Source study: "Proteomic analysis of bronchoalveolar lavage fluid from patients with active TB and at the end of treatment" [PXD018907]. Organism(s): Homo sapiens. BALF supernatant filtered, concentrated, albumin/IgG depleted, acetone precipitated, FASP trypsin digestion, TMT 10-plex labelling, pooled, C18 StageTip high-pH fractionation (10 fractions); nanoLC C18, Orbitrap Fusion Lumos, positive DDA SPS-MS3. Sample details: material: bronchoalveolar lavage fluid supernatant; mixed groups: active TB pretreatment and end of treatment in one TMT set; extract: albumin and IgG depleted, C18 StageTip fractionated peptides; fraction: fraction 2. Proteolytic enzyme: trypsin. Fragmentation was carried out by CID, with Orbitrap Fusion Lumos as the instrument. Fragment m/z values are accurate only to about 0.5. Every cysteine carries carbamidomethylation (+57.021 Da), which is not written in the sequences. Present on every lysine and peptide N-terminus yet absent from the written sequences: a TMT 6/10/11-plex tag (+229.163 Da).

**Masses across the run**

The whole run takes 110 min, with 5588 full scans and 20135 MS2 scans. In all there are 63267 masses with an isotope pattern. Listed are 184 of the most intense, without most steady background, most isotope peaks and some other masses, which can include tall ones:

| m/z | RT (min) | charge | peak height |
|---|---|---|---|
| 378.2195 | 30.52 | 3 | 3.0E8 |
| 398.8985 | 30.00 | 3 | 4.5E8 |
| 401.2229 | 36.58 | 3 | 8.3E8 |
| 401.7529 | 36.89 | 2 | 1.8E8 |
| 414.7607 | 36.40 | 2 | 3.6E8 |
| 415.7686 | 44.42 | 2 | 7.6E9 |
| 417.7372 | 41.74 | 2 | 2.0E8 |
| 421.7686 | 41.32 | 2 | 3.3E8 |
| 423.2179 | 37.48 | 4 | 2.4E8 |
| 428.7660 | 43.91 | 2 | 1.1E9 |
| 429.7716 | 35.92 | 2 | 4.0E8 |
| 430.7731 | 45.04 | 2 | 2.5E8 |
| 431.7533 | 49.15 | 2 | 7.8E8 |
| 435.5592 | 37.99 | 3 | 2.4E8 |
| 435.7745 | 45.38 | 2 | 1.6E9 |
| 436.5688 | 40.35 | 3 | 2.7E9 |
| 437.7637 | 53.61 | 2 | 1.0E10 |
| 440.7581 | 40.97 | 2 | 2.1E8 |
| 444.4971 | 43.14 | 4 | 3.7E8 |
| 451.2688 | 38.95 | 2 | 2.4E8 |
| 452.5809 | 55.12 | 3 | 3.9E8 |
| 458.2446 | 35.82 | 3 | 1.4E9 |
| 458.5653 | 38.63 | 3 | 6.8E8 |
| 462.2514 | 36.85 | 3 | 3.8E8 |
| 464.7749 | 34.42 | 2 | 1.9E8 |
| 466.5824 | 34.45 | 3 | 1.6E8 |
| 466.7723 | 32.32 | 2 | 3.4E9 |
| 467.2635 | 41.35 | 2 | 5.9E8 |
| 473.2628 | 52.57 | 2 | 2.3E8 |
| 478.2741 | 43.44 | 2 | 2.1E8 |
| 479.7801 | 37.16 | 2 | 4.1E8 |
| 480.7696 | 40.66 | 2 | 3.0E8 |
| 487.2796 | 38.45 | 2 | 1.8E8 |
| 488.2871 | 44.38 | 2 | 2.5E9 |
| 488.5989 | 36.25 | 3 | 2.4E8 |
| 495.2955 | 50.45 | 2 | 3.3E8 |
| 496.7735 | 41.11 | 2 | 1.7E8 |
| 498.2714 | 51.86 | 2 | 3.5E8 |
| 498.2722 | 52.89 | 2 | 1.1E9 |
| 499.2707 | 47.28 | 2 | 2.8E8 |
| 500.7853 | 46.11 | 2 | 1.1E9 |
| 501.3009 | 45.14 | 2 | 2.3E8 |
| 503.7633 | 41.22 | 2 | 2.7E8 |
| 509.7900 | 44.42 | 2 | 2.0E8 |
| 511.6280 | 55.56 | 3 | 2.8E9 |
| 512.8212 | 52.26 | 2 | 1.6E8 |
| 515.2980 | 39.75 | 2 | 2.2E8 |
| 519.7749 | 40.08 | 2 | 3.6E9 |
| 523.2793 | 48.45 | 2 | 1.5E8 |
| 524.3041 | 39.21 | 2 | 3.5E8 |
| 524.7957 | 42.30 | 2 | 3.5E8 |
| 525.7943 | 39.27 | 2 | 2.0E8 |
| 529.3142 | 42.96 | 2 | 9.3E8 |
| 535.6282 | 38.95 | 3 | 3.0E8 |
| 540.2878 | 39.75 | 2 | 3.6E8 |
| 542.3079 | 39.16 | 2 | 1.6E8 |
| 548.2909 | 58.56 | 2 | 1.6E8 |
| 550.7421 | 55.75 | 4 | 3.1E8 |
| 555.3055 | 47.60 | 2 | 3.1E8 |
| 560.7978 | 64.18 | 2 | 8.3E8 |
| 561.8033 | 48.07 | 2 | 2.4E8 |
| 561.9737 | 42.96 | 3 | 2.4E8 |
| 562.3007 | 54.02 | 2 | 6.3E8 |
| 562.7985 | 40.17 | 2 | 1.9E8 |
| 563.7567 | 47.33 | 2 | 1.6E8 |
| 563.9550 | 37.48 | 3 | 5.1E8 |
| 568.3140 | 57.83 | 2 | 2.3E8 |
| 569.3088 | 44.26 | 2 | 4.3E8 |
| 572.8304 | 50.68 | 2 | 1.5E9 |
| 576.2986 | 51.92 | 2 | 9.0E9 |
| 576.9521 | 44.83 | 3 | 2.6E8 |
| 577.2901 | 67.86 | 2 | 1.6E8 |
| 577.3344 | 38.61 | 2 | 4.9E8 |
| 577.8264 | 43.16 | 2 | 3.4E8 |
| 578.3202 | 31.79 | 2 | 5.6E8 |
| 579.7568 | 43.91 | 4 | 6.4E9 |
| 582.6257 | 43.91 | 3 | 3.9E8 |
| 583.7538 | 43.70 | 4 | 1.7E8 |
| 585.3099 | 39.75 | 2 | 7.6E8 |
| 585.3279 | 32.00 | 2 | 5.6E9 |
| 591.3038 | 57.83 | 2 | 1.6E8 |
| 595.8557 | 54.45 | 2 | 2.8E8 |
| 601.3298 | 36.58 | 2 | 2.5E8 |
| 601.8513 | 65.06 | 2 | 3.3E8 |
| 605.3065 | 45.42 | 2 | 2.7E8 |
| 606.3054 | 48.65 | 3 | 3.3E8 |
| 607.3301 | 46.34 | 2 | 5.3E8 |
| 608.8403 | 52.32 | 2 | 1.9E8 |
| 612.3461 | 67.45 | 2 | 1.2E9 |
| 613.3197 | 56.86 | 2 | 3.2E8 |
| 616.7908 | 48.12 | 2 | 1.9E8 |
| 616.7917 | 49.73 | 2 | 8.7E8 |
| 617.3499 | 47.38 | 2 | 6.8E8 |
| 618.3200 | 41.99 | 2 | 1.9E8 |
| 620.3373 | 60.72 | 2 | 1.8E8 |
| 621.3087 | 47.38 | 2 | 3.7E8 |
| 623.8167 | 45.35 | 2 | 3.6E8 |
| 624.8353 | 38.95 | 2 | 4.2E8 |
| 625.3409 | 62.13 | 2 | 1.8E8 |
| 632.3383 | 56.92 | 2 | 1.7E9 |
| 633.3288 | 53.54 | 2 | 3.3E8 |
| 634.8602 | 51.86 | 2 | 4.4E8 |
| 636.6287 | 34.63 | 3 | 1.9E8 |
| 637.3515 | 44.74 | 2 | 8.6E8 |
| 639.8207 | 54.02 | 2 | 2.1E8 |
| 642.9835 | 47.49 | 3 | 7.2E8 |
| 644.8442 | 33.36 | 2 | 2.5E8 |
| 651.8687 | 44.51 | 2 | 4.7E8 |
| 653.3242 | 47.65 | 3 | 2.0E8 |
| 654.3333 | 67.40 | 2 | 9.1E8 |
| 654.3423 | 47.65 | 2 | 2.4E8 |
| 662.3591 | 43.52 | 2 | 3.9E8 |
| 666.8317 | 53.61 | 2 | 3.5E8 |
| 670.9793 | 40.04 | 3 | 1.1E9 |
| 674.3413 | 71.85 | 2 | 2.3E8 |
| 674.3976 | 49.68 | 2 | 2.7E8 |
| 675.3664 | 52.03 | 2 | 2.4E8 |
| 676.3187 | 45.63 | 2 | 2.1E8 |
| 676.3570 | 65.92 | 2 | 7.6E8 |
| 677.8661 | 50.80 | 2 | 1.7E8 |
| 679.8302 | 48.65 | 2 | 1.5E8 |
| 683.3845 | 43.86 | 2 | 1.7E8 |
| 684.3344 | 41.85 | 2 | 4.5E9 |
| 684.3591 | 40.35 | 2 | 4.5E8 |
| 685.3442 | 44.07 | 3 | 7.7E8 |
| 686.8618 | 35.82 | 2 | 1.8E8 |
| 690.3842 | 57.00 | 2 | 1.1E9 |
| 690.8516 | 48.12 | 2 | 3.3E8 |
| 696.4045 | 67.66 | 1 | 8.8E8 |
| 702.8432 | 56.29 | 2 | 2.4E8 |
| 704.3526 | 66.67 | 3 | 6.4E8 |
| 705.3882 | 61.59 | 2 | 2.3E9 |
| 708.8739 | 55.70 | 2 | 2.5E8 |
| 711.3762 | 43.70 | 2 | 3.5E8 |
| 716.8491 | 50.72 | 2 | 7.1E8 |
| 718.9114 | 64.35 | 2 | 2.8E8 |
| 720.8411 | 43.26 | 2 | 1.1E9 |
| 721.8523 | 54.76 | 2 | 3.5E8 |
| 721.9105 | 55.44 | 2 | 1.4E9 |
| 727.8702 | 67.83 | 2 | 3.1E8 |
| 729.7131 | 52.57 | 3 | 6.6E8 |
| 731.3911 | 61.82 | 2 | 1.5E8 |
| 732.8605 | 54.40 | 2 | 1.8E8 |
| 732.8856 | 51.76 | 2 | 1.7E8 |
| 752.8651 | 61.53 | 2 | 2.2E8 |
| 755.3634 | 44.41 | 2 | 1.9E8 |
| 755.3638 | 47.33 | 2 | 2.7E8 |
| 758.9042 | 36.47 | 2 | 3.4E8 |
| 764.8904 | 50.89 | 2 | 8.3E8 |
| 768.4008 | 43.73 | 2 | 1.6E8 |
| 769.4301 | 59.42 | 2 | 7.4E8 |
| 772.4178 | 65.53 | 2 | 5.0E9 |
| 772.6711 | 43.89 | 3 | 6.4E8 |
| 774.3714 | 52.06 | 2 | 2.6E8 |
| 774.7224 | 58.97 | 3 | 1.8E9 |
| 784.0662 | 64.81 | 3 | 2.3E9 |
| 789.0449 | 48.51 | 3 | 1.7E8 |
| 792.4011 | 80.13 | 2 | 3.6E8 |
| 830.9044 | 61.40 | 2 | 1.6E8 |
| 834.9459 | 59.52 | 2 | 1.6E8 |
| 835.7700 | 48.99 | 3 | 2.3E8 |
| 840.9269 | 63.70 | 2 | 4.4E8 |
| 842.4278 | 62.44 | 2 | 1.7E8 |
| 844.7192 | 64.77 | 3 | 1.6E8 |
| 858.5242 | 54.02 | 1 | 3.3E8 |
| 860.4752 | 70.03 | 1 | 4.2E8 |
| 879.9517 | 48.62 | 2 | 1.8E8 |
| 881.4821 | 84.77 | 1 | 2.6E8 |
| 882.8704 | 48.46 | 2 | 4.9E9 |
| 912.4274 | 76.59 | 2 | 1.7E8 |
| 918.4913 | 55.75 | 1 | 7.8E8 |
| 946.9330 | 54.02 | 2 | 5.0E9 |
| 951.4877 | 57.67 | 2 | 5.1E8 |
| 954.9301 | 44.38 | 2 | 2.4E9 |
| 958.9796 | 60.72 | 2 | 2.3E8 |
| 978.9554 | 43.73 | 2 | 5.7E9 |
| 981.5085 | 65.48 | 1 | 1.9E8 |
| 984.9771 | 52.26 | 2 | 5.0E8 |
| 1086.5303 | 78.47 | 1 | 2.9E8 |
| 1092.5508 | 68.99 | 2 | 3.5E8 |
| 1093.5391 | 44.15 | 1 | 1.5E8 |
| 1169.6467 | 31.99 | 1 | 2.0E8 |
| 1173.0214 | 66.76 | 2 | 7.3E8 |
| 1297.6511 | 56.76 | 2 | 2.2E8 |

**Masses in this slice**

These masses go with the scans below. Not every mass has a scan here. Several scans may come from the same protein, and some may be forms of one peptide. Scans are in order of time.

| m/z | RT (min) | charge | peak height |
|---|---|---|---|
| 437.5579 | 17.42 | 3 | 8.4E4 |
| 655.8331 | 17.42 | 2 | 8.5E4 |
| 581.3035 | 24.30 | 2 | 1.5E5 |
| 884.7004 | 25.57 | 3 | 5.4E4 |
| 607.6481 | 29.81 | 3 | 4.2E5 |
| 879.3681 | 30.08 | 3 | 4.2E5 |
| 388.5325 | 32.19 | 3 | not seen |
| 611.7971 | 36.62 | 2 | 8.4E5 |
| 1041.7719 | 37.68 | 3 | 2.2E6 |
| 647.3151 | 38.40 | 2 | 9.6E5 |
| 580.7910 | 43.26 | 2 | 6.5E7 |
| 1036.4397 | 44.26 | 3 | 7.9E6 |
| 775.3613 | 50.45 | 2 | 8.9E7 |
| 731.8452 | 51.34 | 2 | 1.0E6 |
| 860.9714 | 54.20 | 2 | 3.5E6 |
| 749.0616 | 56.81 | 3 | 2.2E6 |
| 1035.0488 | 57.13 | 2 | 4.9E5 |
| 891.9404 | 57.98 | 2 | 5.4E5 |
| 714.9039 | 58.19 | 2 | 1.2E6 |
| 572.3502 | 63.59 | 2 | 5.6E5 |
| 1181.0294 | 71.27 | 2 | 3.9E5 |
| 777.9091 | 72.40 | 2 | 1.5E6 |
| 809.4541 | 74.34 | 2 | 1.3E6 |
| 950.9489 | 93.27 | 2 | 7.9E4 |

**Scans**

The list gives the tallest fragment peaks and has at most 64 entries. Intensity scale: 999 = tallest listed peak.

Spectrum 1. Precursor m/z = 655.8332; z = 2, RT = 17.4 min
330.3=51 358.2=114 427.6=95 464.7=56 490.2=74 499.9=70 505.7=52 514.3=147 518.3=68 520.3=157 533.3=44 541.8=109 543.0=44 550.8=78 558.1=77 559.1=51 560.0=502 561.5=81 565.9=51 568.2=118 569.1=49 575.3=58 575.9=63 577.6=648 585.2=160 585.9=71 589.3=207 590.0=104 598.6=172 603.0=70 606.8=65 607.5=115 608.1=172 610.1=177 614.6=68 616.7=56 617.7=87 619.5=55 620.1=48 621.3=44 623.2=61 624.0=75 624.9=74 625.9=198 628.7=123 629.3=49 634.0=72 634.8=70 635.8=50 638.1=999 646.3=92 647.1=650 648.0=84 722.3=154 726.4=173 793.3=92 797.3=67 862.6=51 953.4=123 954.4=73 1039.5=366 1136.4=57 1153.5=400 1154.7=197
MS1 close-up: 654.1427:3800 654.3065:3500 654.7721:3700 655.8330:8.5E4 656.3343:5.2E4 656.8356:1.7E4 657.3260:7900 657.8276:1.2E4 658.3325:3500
Matches: {"QCAHAGGQPR": 0.99}
Source protein: Mucin-5B (MUC5B, Q9HC84)
Assignments:
514.3  y5
585.2  y6
722.3  y7
793.3  y8
953.4  y9
358.2  b1
518.3  b2
589.3  b3
726.4  b4
797.3  b5
1039.5  b8
520.3  b8 2+
1136.4  b9
568.2  y6-NH3
330.3  a1
490.2  a2
561.5  a3
647.1  precursor-H2O 2+
569.1  y6-NH3 isotope
954.4  y9 isotope

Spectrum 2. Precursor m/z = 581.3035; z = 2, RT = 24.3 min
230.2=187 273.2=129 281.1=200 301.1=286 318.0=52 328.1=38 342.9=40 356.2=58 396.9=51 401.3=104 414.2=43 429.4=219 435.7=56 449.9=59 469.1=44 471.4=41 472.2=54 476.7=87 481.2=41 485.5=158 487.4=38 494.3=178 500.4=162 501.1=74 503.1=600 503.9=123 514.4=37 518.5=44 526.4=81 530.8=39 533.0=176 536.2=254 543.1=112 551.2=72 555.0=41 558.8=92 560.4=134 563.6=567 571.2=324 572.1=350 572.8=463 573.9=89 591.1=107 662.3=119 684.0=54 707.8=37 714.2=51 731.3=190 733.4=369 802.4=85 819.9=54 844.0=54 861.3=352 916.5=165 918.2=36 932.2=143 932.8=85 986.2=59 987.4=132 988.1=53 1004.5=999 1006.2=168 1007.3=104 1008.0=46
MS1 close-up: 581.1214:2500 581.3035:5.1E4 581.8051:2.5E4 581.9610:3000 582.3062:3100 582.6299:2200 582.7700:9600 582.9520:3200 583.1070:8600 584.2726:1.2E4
Matches: {"AQAACANAR": 0.99}
Source protein: Mucin-5B (MUC5B, Q9HC84)
Assignments:
591.1  y5
662.3  y6
733.4  y7
861.3  y8
301.1  b1
429.4  b2
500.4  b3
571.2  b4
731.3  b5
802.4  b6
916.5  b7
987.4  b8
414.2  y4-NH3
714.2  b5-NH3
273.2  a1
401.3  a2
472.2  a3
572.1  precursor-H2O 2+

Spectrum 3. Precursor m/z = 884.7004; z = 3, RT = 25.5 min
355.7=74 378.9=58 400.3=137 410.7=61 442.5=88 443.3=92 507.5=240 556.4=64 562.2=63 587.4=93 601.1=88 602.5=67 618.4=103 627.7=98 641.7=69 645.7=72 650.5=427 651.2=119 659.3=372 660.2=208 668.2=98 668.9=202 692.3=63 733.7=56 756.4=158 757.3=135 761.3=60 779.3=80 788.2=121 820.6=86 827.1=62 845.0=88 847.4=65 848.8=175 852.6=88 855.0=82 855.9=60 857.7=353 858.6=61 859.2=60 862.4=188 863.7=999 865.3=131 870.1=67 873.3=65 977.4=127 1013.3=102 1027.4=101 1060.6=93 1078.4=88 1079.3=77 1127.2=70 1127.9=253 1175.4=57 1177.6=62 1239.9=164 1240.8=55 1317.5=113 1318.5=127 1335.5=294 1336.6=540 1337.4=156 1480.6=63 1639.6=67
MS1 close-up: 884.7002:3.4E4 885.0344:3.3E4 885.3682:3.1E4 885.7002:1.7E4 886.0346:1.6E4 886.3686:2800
Matches: {"NM(+15.99)QHQECGSPCTDTCSNPQR": 0.99}
Source protein: Mucin-5B (MUC5B, Q9HC84)
Assignments:
400.3  y3
761.3  y6
862.4  y7
977.4  y8
1078.4  y9
1335.5  y11
668.2  y11 2+
1639.6  y14
820.6  y14 2+
756.4  b4
378.9  b4 2+
1013.3  b6
507.5  b6 2+
587.4  b7 2+
1317.5  b9
659.3  b9 2+
788.2  b11 2+
1127.2  b17 2+
1175.4  b18 2+
1239.9  b19 2+
1318.5  y11-NH3
650.5  b9-H2O 2+

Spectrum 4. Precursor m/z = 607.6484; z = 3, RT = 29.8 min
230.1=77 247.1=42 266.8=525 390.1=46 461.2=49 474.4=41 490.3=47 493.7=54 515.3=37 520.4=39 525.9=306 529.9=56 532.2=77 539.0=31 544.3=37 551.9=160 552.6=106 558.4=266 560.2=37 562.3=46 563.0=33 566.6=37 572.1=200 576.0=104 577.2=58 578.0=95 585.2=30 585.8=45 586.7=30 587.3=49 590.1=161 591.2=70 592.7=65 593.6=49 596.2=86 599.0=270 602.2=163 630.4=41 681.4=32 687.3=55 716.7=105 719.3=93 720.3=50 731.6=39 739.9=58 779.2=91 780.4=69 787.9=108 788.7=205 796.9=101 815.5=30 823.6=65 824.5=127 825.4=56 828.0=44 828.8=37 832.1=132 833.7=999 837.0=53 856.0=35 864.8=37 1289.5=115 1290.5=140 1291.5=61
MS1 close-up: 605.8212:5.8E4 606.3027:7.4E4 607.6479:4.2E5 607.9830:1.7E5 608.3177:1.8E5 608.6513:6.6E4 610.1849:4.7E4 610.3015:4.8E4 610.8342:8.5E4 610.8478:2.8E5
Matches: {"CAEENNQVDKR": 0.99}
Source protein: Excitatory amino acid transporter 3 (SLC1A1, P43005)
Assignments:
532.2  y2
266.8  y2 2+
551.9  y7 2+
716.7  y10 2+
390.1  b1
461.2  b2
590.1  b3
719.3  b4
833.7  b5
474.4  b6 2+
1289.5  b9
515.3  y2-NH3
630.4  y3-NH3
572.1  b3-H2O
562.3  a3
591.2  b3 isotope
720.3  b4 isotope

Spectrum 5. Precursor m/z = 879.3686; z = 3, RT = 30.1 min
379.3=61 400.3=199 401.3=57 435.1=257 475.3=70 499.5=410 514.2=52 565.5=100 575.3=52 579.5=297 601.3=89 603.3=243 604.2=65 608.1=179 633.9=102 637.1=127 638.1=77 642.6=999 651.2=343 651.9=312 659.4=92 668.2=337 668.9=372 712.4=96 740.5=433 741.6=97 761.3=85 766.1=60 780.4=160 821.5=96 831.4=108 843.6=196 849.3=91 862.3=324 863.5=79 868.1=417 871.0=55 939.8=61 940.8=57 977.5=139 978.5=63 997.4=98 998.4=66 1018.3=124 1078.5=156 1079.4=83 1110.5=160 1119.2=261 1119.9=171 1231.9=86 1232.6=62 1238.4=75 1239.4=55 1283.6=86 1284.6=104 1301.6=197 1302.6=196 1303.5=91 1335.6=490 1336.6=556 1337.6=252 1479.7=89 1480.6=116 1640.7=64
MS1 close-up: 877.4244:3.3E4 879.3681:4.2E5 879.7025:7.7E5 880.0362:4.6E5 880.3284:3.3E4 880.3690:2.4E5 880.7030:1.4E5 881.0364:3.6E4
Compared with scan 3, the neutral mass is about 16.00 Da lighter. Shared peaks include scan 3's y3, y6, y7, y8, y9, y11 and y11 2+. Shifted by that mass, divided by the ion's charge: that scan's b6 to 997.4, b6 2+ to 499.5, b7 2+ to 579.5, b9 to 1301.6, b9 2+ to 651.2.
Matches: {"NMQHQECGSPCTDTCSNPQR": 0.99}
Source protein: Mucin-5B (MUC5B, Q9HC84)
Assignments:
400.3  y3
514.2  y4
601.3  y5
761.3  y6
862.3  y7
977.5  y8
1078.5  y9
1238.4  y10
1335.6  y11
668.2  y11 2+
1479.7  y13
740.5  y13 2+
475.3  b2
603.3  b3
435.1  b5 2+
997.4  b6
499.5  b6 2+
579.5  b7 2+
608.1  b8 2+
1301.6  b9
651.2  b9 2+
1018.3  b15 2+
1119.2  b17 2+
1231.9  b19 2+
659.4  y11-H2O 2+
1283.6  b9-H2O
1284.6  b9-NH3
821.5  b12-H2O 2+
575.3  a3
401.3  y3 isotope
604.2  b3 isotope
863.5  y7 isotope
978.5  y8 isotope
998.4  b6 isotope
1079.4  y9 isotope
1239.4  y10 isotope
1302.6  b9 isotope

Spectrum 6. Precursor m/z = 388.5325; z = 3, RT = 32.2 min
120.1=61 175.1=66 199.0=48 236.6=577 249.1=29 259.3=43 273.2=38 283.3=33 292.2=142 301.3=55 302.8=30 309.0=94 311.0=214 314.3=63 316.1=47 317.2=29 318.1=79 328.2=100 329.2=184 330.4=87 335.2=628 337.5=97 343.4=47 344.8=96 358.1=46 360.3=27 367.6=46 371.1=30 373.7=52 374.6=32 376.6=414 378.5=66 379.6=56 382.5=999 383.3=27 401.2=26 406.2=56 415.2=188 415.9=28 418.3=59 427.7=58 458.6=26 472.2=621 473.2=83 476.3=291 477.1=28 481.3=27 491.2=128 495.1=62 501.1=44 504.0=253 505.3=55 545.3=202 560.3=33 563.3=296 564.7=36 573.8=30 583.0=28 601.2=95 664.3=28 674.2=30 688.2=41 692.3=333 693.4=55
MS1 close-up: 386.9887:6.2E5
Matches: {"VFSEHCR": 0.99}
Source protein: Mucin-5B (MUC5B, Q9HC84)
Assignments:
175.1  y1
335.2  y2
472.2  y3
236.6  y3 2+
601.2  y4
688.2  y5
344.8  y5 2+
329.2  b1
476.3  b2
563.3  b3
692.3  b4
415.2  b5 2+
318.1  y2-NH3
292.2  y4-H2O 2+
545.3  b3-H2O
382.5  precursor-H2O 3+
120.1  imm. F
473.2  y3 isotope
477.1  b2 isotope
693.4  b4 isotope

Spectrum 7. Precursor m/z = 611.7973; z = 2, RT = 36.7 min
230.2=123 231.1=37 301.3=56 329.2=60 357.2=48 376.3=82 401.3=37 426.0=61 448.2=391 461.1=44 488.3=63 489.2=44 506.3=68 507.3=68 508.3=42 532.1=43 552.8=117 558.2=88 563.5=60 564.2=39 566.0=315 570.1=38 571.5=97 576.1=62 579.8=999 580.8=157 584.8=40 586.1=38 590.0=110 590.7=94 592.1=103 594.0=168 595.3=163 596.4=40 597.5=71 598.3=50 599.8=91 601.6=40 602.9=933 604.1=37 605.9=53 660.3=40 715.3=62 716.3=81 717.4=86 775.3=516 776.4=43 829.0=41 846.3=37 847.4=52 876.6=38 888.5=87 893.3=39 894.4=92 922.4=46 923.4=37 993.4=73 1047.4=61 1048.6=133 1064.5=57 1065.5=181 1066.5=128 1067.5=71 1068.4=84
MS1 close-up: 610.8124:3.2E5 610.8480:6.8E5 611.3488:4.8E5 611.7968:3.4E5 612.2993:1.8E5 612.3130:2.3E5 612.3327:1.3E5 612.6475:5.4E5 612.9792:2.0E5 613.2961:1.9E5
Matches: {"ACAQDLCR": 0.99}
Source protein: Mucin-5B (MUC5B, Q9HC84)
Assignments:
448.2  y3
922.4  y7
301.3  b1
461.1  b2
660.3  b4
775.3  b5
888.5  b6
1048.6  b7
602.9  precursor-H2O 2+
776.4  b5 isotope

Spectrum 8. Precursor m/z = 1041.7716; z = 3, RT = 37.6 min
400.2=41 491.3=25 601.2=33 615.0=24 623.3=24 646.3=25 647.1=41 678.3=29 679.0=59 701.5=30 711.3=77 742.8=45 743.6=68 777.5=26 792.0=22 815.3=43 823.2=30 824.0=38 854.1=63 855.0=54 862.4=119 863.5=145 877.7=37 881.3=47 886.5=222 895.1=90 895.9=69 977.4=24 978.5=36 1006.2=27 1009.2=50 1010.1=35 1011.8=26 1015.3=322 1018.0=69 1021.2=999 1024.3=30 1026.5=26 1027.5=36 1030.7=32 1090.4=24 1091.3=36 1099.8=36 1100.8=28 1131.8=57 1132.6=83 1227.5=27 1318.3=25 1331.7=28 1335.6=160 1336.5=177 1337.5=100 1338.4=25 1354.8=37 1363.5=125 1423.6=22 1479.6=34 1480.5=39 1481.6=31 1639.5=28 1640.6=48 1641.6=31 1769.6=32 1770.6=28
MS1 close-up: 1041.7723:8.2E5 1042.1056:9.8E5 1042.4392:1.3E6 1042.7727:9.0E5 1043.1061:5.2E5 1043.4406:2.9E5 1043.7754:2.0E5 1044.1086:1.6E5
Against scan 3, the neutral mass is about 471.21 Da heavier. Recurring here: scan 3's y3, y7, y8, y11 and y14. Shifted by that mass, divided by the ion's charge: that scan's b4 to 1227.5 (b8 here), b6 2+ to 742.8 (b10 2+ here), b9 2+ to 895.1 (b13 2+ here).
Matches: {"TCPLNM(+15.99)QHQECGSPCTDTCSNPQR": 0.99}
Source protein: Mucin-5B (MUC5B, Q9HC84)
Assignments:
400.2  y3
601.2  y5
862.4  y7
977.4  y8
1335.6  y11
1479.6  y13
1639.5  y14
491.3  b2
701.5  b4
1090.4  b7
1227.5  b8
742.8  b10 2+
895.1  b13 2+
1015.3  b15-NH3 2+
1480.5  y13 isotope

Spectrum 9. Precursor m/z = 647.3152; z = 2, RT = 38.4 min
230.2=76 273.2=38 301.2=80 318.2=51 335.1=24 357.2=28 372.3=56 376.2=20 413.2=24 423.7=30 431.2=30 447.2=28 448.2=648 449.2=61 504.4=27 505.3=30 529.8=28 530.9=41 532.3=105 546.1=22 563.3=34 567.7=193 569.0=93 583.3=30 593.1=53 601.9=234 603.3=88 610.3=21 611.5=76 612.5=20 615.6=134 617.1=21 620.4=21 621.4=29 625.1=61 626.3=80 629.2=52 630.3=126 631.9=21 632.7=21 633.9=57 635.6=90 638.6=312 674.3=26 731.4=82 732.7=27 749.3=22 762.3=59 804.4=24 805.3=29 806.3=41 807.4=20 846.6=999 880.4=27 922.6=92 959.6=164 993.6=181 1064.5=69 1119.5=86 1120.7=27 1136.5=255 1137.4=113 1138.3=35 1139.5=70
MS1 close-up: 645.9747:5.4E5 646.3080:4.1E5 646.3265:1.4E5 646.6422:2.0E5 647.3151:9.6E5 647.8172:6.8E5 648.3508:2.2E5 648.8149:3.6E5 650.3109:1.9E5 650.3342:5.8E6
Compared with scan 7, the neutral mass is about 71.04 Da heavier. The peaks in common include scan 7's b1, y3 and y7. Moved by the same mass: that scan's b2 to 532.3 (b3 here), b4 to 731.4 (b5 here), b5 to 846.6 (b6 here), b6 to 959.6 (b7 here), b7 to 1119.5 (b8 here).
Matches: {"AACAQDLCR": 0.99}
Source protein: Mucin-5B (MUC5B, Q9HC84)
Assignments:
335.1  y2
448.2  y3
563.3  y4
762.3  y6
922.6  y7
993.6  y8
301.2  b1
372.3  b2
532.3  b3
603.3  b4
731.4  b5
846.6  b6
959.6  b7
1119.5  b8
318.2  y2-NH3
431.2  y3-NH3
674.3  y5-NH3
504.4  a3
638.6  precursor-H2O 2+
449.2  y3 isotope

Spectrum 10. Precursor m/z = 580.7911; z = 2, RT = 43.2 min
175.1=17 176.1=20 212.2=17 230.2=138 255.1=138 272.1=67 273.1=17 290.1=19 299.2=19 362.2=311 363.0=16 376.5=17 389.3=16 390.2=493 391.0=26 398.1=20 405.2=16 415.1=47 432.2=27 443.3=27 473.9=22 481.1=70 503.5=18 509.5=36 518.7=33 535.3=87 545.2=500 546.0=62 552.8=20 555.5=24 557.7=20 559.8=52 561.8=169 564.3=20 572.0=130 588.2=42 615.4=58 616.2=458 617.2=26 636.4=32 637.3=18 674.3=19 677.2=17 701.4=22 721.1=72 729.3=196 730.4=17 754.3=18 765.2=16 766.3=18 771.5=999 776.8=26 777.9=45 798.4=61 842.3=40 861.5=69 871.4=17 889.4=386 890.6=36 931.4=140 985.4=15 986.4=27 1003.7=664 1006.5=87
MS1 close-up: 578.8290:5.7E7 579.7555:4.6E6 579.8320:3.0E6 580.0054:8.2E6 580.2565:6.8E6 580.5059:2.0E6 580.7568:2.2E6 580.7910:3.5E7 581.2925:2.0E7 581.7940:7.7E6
Matches: {"CPELCPR": 0.99}
Source protein: Mucin-5B (MUC5B, Q9HC84)
Assignments:
272.1  y2
432.2  y3
545.2  y4
771.5  y6
390.2  b1
616.2  b3
729.3  b4
889.4  b5
986.4  b6
255.1  y2-NH3
415.1  y3-NH3
362.2  a1
588.2  a3
701.4  a4
572.0  precursor-H2O 2+
391.0  b1 isotope
617.2  b3 isotope
730.4  b4 isotope

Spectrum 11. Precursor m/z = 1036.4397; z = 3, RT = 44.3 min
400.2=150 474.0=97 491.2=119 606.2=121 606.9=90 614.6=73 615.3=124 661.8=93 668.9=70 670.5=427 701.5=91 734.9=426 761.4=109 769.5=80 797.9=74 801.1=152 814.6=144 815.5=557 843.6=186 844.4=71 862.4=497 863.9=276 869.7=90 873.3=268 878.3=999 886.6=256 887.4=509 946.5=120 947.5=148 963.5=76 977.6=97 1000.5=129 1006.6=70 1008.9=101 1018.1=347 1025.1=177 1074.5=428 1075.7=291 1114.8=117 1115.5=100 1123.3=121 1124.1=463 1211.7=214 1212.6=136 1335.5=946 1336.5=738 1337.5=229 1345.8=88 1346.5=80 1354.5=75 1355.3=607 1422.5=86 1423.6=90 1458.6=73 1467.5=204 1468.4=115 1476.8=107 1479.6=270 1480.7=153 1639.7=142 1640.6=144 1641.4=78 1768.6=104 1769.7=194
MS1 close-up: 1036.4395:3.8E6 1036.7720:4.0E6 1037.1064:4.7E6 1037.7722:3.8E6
Compared with scan 8, the neutral mass is about 16.00 Da lighter. Recurring here: scan 8's b2, b4, y3, y7, y11, y13 and y14. Shifted by that mass, divided by the ion's charge: scan 8's b7 to 1074.5, b8 to 1211.7, b10 2+ to 734.9.
Matches: {"TCPLNMQHQECGSPCTDTCSNPQR": 0.99}
Source protein: Mucin-5B (MUC5B, Q9HC84)
Assignments:
400.2  y3
761.4  y6
862.4  y7
1335.5  y11
1422.5  y12
1479.6  y13
1639.7  y14
1768.6  y15
873.3  y22 3+
491.2  b2
701.5  b4
815.5  b5
946.5  b6
474.0  b6 2+
1074.5  b7
1211.7  b8
606.2  b8 2+
670.5  b9 2+
734.9  b10 2+
843.6  b12 2+
1123.3  b17 2+
1354.5  b21 2+
1467.5  b23 2+
1006.6  b15-H2O 2+
1345.8  b21-H2O 2+
1075.7  b7 isotope
1212.6  b8 isotope
1336.5  y11 isotope
1423.6  y12 isotope
1480.7  y13 isotope
1640.6  y14 isotope

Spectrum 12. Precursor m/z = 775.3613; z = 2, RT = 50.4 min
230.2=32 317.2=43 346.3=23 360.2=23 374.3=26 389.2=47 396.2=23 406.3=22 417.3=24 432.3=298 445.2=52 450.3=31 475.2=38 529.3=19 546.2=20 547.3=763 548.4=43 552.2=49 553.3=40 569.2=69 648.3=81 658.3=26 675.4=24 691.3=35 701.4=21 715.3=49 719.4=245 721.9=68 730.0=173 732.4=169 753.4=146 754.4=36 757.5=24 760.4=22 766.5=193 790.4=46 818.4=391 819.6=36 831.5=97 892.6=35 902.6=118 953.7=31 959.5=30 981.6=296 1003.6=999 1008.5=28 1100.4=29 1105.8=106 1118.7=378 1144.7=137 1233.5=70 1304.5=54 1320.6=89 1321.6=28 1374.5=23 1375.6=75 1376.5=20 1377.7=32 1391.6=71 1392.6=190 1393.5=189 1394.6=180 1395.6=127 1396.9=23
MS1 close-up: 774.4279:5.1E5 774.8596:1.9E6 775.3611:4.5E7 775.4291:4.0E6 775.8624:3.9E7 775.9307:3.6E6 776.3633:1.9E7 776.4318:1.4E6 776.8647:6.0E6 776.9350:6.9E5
Matches: {"SDDTAVYYCAR": 0.99}
Source protein: Immunoglobulin heavy variable 1-2 (IGHV1-2, P23083) (or a close relative)
Assignments:
406.3  y3
569.2  y4
732.4  y5
831.5  y6
902.6  y7
1003.6  y8
1118.7  y9
1233.5  y10
317.2  b1
432.3  b2
547.3  b3
648.3  b4
719.4  b5
818.4  b6
981.6  b7
1144.7  b8
1304.5  b9
1375.6  b10
389.2  y3-NH3
552.2  y4-NH3
715.3  y5-NH3
1100.4  y9-H2O
529.3  b3-H2O
701.4  b5-H2O
766.5  precursor-H2O 2+
548.4  b3 isotope
819.6  b6 isotope
1376.5  b10 isotope

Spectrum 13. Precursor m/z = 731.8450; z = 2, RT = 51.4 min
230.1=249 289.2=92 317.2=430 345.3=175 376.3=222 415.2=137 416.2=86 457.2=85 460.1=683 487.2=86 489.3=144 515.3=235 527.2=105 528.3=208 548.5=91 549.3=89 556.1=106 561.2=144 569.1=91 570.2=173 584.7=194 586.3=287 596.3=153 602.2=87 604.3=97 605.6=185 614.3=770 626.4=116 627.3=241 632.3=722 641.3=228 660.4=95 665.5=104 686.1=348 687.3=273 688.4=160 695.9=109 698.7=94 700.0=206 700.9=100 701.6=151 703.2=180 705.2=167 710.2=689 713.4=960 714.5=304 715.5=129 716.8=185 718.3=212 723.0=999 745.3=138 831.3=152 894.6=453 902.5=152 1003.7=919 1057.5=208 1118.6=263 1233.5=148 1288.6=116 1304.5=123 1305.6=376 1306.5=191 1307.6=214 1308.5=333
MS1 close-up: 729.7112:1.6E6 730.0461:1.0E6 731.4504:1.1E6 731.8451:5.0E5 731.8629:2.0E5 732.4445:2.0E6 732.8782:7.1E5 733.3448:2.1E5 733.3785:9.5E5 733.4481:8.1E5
Relative to scan 12, the neutral mass is about 87.03 Da lighter. Recurring here: scan 12's y4, y6, y7, y8 and y9. Moved by the same mass: scan 12's b2 to 345.3 (b1 here), b3 to 460.1 (b2 here), b4 to 561.2 (b3 here), b5 to 632.3 (b4 here), b7 to 894.6 (b6 here).
Matches: {"DDTAVYYCAR": 0.99}
Source protein: Immunoglobulin heavy variable 1-2 (IGHV1-2, P23083) (or a close relative)
Assignments:
569.1  y4
831.3  y6
902.5  y7
1003.7  y8
1118.6  y9
345.3  b1
460.1  b2
561.2  b3
632.3  b4
894.6  b6
1057.5  b7
1288.6  b9
614.3  b4-H2O
713.4  b5-H2O
317.2  a1
604.3  a4
723.0  precursor-H2O 2+
714.5  b5-H2O isotope

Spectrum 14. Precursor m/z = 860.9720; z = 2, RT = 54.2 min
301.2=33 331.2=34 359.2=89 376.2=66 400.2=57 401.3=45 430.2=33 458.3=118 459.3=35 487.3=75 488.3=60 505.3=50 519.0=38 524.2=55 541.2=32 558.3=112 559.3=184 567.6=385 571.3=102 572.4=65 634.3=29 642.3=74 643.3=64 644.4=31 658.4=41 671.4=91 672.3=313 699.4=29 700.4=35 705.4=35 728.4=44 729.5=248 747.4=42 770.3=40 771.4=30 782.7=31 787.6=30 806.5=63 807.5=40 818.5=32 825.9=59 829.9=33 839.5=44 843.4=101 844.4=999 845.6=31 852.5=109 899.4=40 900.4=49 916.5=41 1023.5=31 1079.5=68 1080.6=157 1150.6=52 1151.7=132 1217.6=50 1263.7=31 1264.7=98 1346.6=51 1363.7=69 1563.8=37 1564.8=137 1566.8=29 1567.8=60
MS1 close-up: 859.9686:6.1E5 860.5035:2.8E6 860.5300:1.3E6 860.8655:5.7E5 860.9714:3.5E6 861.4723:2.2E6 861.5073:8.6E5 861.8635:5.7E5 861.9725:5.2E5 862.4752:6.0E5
Matches: {"EVLAGSETAEEK": 0.99}
Source protein: Glutamate-rich protein 3 (ERICH3, Q5RHP9)
Assignments:
376.2  y1
505.3  y2
634.3  y3
705.4  y4
806.5  y5
1079.5  y8
1150.6  y9
1263.7  y10
359.2  b1
458.3  b2
571.3  b3
642.3  b4
699.4  b5
487.3  y2-H2O
331.2  a1
430.2  a2
671.4  a5
459.3  b2 isotope
807.5  y5 isotope

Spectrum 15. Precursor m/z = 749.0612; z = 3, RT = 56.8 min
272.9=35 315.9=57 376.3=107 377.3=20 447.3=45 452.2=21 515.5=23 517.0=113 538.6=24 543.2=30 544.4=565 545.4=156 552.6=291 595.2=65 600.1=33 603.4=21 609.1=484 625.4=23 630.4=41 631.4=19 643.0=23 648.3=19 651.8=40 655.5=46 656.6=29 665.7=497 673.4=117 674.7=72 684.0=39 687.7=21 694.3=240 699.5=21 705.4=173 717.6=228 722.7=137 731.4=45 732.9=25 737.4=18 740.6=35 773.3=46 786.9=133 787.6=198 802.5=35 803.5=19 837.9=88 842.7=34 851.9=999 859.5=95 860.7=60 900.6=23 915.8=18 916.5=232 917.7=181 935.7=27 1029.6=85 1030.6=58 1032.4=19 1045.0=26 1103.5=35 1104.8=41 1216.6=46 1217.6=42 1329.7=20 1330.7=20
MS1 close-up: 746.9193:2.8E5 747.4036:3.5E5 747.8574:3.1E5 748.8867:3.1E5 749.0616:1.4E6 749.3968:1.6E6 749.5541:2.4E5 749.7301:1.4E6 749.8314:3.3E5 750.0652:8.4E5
Matches: {"REDGSEEAILGGEEPAK": 0.99}
Source protein: Glutamate-rich protein 3 (ERICH3, Q5RHP9)
Assignments:
376.3  y1
447.3  y2
544.4  y3
673.4  y4
802.5  y5
859.5  y6
916.5  y7
1029.6  y8
630.4  b3
315.9  b3 2+
452.2  b6 2+
1032.4  b7
517.0  b7 2+
1103.5  b8
552.6  b8 2+
1216.6  b9
609.1  b9 2+
1329.7  b10
665.7  b10 2+
694.3  b11 2+
722.7  b12 2+
786.9  b13 2+
851.9  b14 2+
655.5  y4-H2O
377.3  y1 isotope
545.4  y3 isotope
631.4  b3 isotope
803.5  y5 isotope
860.7  y6 isotope
1030.6  y8 isotope
1217.6  b9 isotope
1330.7  b10 isotope

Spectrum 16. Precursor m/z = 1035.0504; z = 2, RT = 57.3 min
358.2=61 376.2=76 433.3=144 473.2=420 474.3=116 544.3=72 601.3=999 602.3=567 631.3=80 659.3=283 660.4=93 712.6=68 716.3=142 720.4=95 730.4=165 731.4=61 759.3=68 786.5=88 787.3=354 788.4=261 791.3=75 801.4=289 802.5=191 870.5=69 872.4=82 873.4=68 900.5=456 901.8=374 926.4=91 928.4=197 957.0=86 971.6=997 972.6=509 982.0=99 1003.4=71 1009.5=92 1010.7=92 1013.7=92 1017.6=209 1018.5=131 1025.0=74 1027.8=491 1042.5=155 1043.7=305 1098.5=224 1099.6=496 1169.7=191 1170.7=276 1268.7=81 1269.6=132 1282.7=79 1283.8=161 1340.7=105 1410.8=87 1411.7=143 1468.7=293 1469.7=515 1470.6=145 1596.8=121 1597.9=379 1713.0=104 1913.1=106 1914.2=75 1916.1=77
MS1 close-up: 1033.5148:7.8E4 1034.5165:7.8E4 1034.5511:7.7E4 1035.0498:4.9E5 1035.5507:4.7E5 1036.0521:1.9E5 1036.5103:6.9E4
Matches: {"QDGEGALAAPEAEPAGK": 0.99}
Source protein: Glutamate-rich protein 3 (ERICH3, Q5RHP9)
Assignments:
376.2  y1
433.3  y2
601.3  y4
730.4  y5
801.4  y6
1098.5  y9
1169.7  y10
1282.7  y11
1410.8  y13
1596.8  y15
358.2  b1
473.2  b2
659.3  b4
716.3  b5
787.3  b6
900.5  b7
971.6  b8
1042.5  b9
1268.7  b11
1468.7  b13
1009.5  y8-H2O
631.3  a4
759.3  a6
872.4  a7
474.3  b2 isotope
660.4  b4 isotope
731.4  y5 isotope
802.5  y6 isotope
972.6  b8 isotope

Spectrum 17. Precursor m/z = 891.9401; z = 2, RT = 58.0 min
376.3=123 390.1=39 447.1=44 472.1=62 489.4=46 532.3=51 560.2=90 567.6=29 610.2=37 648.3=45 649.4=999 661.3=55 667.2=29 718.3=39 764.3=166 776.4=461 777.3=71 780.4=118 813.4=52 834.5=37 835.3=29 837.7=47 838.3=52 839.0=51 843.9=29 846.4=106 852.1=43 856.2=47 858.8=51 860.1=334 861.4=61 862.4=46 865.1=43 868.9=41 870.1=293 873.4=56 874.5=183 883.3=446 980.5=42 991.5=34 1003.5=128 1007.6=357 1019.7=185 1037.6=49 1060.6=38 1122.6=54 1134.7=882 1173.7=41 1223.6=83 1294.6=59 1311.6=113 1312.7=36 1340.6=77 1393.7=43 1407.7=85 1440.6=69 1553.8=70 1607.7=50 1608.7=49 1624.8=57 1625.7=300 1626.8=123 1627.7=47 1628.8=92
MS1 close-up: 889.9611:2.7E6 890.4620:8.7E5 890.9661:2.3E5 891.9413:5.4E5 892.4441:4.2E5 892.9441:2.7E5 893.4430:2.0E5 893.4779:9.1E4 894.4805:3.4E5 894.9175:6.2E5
Matches: {"CGLTDNEN(+0.98)CLK": 0.99}
Source protein: Mucin-5B (MUC5B, Q9HC84)
Assignments:
376.3  y1
489.4  y2
649.4  y3
764.3  y4
1007.6  y6
1122.6  y7
1223.6  y8
1393.7  y10
390.1  b1
560.2  b3
661.3  b4
776.4  b5
1019.7  b7
1134.7  b8
1294.6  b9
1407.7  b10
873.4  b6-NH3
532.3  a3
991.5  a7
883.3  precursor-H2O 2+
777.3  b5 isotope

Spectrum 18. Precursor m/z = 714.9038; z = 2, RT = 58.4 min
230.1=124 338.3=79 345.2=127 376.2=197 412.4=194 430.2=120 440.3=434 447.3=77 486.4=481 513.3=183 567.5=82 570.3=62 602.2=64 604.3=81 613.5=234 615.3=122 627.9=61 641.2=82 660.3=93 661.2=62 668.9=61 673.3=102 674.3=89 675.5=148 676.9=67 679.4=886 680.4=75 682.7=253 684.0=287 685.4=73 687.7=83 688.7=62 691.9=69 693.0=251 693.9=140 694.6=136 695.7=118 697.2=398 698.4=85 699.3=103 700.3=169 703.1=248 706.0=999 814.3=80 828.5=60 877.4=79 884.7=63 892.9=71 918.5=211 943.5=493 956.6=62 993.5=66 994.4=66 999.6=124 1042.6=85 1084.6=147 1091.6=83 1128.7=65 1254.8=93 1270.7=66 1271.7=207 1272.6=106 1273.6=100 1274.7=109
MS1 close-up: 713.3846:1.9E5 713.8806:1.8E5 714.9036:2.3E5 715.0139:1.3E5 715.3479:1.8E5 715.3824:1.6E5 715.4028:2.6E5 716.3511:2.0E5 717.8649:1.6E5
Matches: {"AEGQGGVDVVLR": 0.99}
Source protein: Glutamate-rich protein 3 (ERICH3, Q5RHP9)
Assignments:
486.4  y4
999.6  y10
1128.7  y11
430.2  b2
615.3  b4
828.5  b7
943.5  b8
1042.6  b9
1254.8  b11
412.4  b2-H2O
706.0  precursor-H2O 2+

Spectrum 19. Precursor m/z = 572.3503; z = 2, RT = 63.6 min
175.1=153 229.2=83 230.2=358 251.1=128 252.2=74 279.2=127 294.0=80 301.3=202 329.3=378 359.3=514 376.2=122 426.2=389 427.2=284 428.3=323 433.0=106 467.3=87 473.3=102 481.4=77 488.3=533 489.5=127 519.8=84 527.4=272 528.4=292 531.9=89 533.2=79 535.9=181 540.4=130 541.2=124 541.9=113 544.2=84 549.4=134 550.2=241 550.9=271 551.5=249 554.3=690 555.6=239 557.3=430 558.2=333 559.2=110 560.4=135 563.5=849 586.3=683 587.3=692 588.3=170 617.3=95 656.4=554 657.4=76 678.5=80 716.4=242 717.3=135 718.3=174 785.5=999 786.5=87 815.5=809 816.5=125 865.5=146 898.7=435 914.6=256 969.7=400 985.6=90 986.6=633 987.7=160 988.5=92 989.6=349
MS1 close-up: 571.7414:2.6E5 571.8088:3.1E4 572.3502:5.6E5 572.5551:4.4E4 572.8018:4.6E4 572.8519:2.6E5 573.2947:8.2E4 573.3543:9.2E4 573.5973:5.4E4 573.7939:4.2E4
Matches: {"VVVEELAR": 0.99}
Source protein: Glutamate-rich protein 3 (ERICH3, Q5RHP9)
Assignments:
175.1  y1
359.3  y3
488.3  y4
617.3  y5
716.4  y6
815.5  y7
329.3  b1
428.3  b2
527.4  b3
656.4  b4
785.5  b5
898.7  b6
969.7  b7
301.3  a1
563.5  precursor-H2O 2+
657.4  b4 isotope
717.3  y6 isotope
786.5  b5 isotope
816.5  y7 isotope

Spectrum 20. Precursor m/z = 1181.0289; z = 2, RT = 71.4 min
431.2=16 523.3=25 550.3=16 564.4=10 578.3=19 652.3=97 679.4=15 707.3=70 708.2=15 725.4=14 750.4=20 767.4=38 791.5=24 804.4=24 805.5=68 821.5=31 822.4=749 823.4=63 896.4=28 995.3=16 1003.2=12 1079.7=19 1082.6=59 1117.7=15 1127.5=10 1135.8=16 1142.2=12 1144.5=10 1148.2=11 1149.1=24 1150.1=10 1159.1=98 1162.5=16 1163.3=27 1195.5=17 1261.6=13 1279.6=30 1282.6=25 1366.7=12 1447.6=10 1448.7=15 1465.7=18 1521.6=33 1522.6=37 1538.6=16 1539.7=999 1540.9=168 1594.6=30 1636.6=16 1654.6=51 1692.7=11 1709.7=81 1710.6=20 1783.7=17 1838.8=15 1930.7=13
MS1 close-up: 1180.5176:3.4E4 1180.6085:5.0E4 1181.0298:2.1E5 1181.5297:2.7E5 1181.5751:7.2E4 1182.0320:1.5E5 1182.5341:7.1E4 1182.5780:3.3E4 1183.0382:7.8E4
Matches: {"NSFEDPCSLSVEN(+0.98)ENYAR": 0.99}
Source protein: Mucin-5B (MUC5B, Q9HC84)
Assignments:
523.3  y4
652.3  y5
767.4  y6
896.4  y7
1082.6  y9
1282.6  y11
1539.7  y13
1654.6  y14
707.3  b4
822.4  b5
1279.6  b9
1465.7  b11
1594.6  b12
1709.7  b13
1838.8  b14
750.4  y6-NH3
1521.6  y13-H2O
1522.6  y13-NH3
804.4  b5-H2O
805.5  b5-NH3
1447.6  b11-H2O
708.2  b4 isotope
823.4  b5 isotope
1710.6  b13 isotope

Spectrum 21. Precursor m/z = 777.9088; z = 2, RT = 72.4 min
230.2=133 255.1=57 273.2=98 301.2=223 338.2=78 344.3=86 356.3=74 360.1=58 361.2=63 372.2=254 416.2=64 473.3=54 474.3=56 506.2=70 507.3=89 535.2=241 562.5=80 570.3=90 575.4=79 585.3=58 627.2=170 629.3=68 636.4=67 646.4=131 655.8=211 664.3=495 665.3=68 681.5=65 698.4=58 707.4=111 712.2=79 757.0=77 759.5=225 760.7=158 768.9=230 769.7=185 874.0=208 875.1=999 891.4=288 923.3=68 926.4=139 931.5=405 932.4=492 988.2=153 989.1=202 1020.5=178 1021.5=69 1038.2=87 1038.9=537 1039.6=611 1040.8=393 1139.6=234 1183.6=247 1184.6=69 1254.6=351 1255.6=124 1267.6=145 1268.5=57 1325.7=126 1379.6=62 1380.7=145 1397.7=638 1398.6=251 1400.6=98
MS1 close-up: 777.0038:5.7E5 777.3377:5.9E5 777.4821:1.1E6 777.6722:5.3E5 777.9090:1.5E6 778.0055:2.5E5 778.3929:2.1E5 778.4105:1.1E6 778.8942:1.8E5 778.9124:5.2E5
Matches: {"AAYEDFNVQLR": 0.99}
Source protein: Mucin-5B (MUC5B, Q9HC84)
Assignments:
416.2  y3
629.3  y5
891.4  y7
1020.5  y8
1183.6  y9
1254.6  y10
301.2  b1
372.2  b2
535.2  b3
664.3  b4
926.4  b6
1139.6  b8
1267.6  b9
1380.7  b10
759.5  y6-NH3
646.4  b4-H2O
273.2  a1
344.3  a2
507.3  a3
636.4  a4
768.9  precursor-H2O 2+
665.3  b4 isotope
1021.5  y8 isotope
1184.6  y9 isotope
1255.6  y10 isotope
1268.5  b9 isotope

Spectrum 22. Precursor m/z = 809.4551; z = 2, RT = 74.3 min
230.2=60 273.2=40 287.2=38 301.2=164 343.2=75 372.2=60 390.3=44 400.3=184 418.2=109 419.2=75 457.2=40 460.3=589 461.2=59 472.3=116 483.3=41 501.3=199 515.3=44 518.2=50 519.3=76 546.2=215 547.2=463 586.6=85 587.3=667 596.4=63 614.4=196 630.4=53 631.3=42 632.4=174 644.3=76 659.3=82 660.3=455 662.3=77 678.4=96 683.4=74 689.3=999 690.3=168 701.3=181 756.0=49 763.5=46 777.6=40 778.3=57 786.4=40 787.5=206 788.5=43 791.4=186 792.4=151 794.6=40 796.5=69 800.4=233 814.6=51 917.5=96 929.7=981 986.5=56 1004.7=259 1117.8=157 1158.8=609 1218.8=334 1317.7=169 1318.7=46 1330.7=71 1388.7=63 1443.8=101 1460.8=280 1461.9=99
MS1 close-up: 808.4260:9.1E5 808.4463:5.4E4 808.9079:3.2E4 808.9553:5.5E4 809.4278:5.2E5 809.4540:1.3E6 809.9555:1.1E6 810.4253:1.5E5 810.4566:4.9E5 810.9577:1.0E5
Matches: {"AVTLSLDGGDTAIR": 0.99}
Source protein: Mucin-5B (MUC5B, Q9HC84)
Assignments:
460.3  y4
632.4  y6
689.3  y7
917.5  y9
1004.7  y10
1117.8  y11
1218.8  y12
1317.7  y13
659.3  y13 2+
301.2  b1
400.3  b2
501.3  b3
614.4  b4
701.3  b5
814.6  b6
929.7  b7
1158.8  b10
1330.7  b12
1443.8  b13
787.5  y8-NH3
483.3  b3-H2O
596.4  b4-H2O
683.4  b5-H2O
796.5  b6-H2O
273.2  a1
372.2  a2
586.6  a4
800.4  precursor-H2O 2+
461.2  y4 isotope
690.3  y7 isotope
788.5  y8-NH3 isotope
1318.7  y13 isotope

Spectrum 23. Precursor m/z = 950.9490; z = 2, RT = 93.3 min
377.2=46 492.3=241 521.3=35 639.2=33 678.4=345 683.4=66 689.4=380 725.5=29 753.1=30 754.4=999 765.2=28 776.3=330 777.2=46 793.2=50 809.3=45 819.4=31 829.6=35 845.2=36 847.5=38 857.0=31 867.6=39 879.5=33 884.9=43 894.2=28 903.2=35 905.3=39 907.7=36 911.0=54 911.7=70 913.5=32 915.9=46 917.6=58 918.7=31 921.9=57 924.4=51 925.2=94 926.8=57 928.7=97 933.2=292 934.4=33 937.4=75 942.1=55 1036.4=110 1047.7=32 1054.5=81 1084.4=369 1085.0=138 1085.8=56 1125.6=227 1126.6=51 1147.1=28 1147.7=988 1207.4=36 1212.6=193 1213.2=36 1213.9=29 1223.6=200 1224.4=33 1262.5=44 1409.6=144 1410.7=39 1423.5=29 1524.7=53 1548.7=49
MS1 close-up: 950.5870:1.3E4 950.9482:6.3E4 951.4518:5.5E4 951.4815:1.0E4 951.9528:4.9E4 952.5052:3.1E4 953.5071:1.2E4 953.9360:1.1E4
Matches: {"FDFDPQEDGELGFR": 0.99}
Source protein: Growth factor receptor-bound protein 2 (GRB2, P62993)
Assignments:
678.4  y6
1147.7  y10
1524.7  y13
377.2  b1
639.2  b3
754.4  b4
1223.6  b8
492.3  b2 or y4
1409.6  y12 or b10
942.1  precursor-H2O 2+
1224.4  b8 isotope

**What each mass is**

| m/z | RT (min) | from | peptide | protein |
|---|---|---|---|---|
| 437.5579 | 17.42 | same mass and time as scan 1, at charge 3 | QCAHAGGQPR | MUC5B |
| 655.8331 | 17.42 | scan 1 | QCAHAGGQPR | MUC5B |
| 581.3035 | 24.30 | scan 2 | AQAACANAR | MUC5B |
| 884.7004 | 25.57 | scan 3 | NM(+15.99)QHQECGSPCTDTCSNPQR | MUC5B |
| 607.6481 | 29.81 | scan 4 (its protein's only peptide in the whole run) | CAEENNQVDKR | SLC1A1 (rests on one peptide) |
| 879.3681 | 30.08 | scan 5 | NMQHQECGSPCTDTCSNPQR | MUC5B |
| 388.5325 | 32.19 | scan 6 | VFSEHCR | MUC5B |
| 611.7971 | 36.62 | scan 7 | ACAQDLCR | MUC5B |
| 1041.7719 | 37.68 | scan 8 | TCPLNM(+15.99)QHQECGSPCTDTCSNPQR | MUC5B |
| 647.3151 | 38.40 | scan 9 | AACAQDLCR | MUC5B |
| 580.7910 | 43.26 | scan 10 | CPELCPR | MUC5B |
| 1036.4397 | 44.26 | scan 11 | TCPLNMQHQECGSPCTDTCSNPQR | MUC5B |
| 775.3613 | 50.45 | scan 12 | SDDTAVYYCAR | IGHV1-2 (or a close relative) |
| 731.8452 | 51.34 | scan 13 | DDTAVYYCAR | IGHV1-2 (or a close relative) |
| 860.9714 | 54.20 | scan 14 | EVLAGSETAEEK | ERICH3 |
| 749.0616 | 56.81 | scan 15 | REDGSEEAILGGEEPAK | ERICH3 |
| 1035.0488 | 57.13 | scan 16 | QDGEGALAAPEAEPAGK | ERICH3 |
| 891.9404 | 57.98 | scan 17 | CGLTDNEN(+0.98)CLK | MUC5B |
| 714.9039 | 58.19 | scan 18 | AEGQGGVDVVLR | ERICH3 |
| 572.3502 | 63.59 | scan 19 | VVVEELAR | ERICH3 |
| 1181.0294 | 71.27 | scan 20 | NSFEDPCSLSVEN(+0.98)ENYAR | MUC5B |
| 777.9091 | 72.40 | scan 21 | AAYEDFNVQLR | MUC5B |
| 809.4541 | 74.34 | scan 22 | AVTLSLDGGDTAIR | MUC5B |
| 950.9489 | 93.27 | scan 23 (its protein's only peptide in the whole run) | FDFDPQEDGELGFR | GRB2 (rests on one peptide) |

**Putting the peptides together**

- Scans 1, 2, 3, 5, 6, 7, 8, 9, 10, 11, 17, 20, 21 and 22: 12 peptides of Mucin-5B (MUC5B, Q9HC84). These scans cover residues 102-119, 285-293, 308-317, 321-351, 469-493 and 593-619 of its 5762 residues.
- Scans 12 and 13: 2 peptides of Immunoglobulin heavy variable 1-2 (IGHV1-2, P23083). These scans cover residues 107-117 of its 117 residues. Each could also come from a close relative.
- Scans 14, 15, 16, 18 and 19: 5 peptides of Glutamate-rich protein 3 (ERICH3, Q5RHP9). These scans cover residues 966-982, 1210-1226, 1258-1269, 1358-1369 and 1403-1410 of its 1530 residues.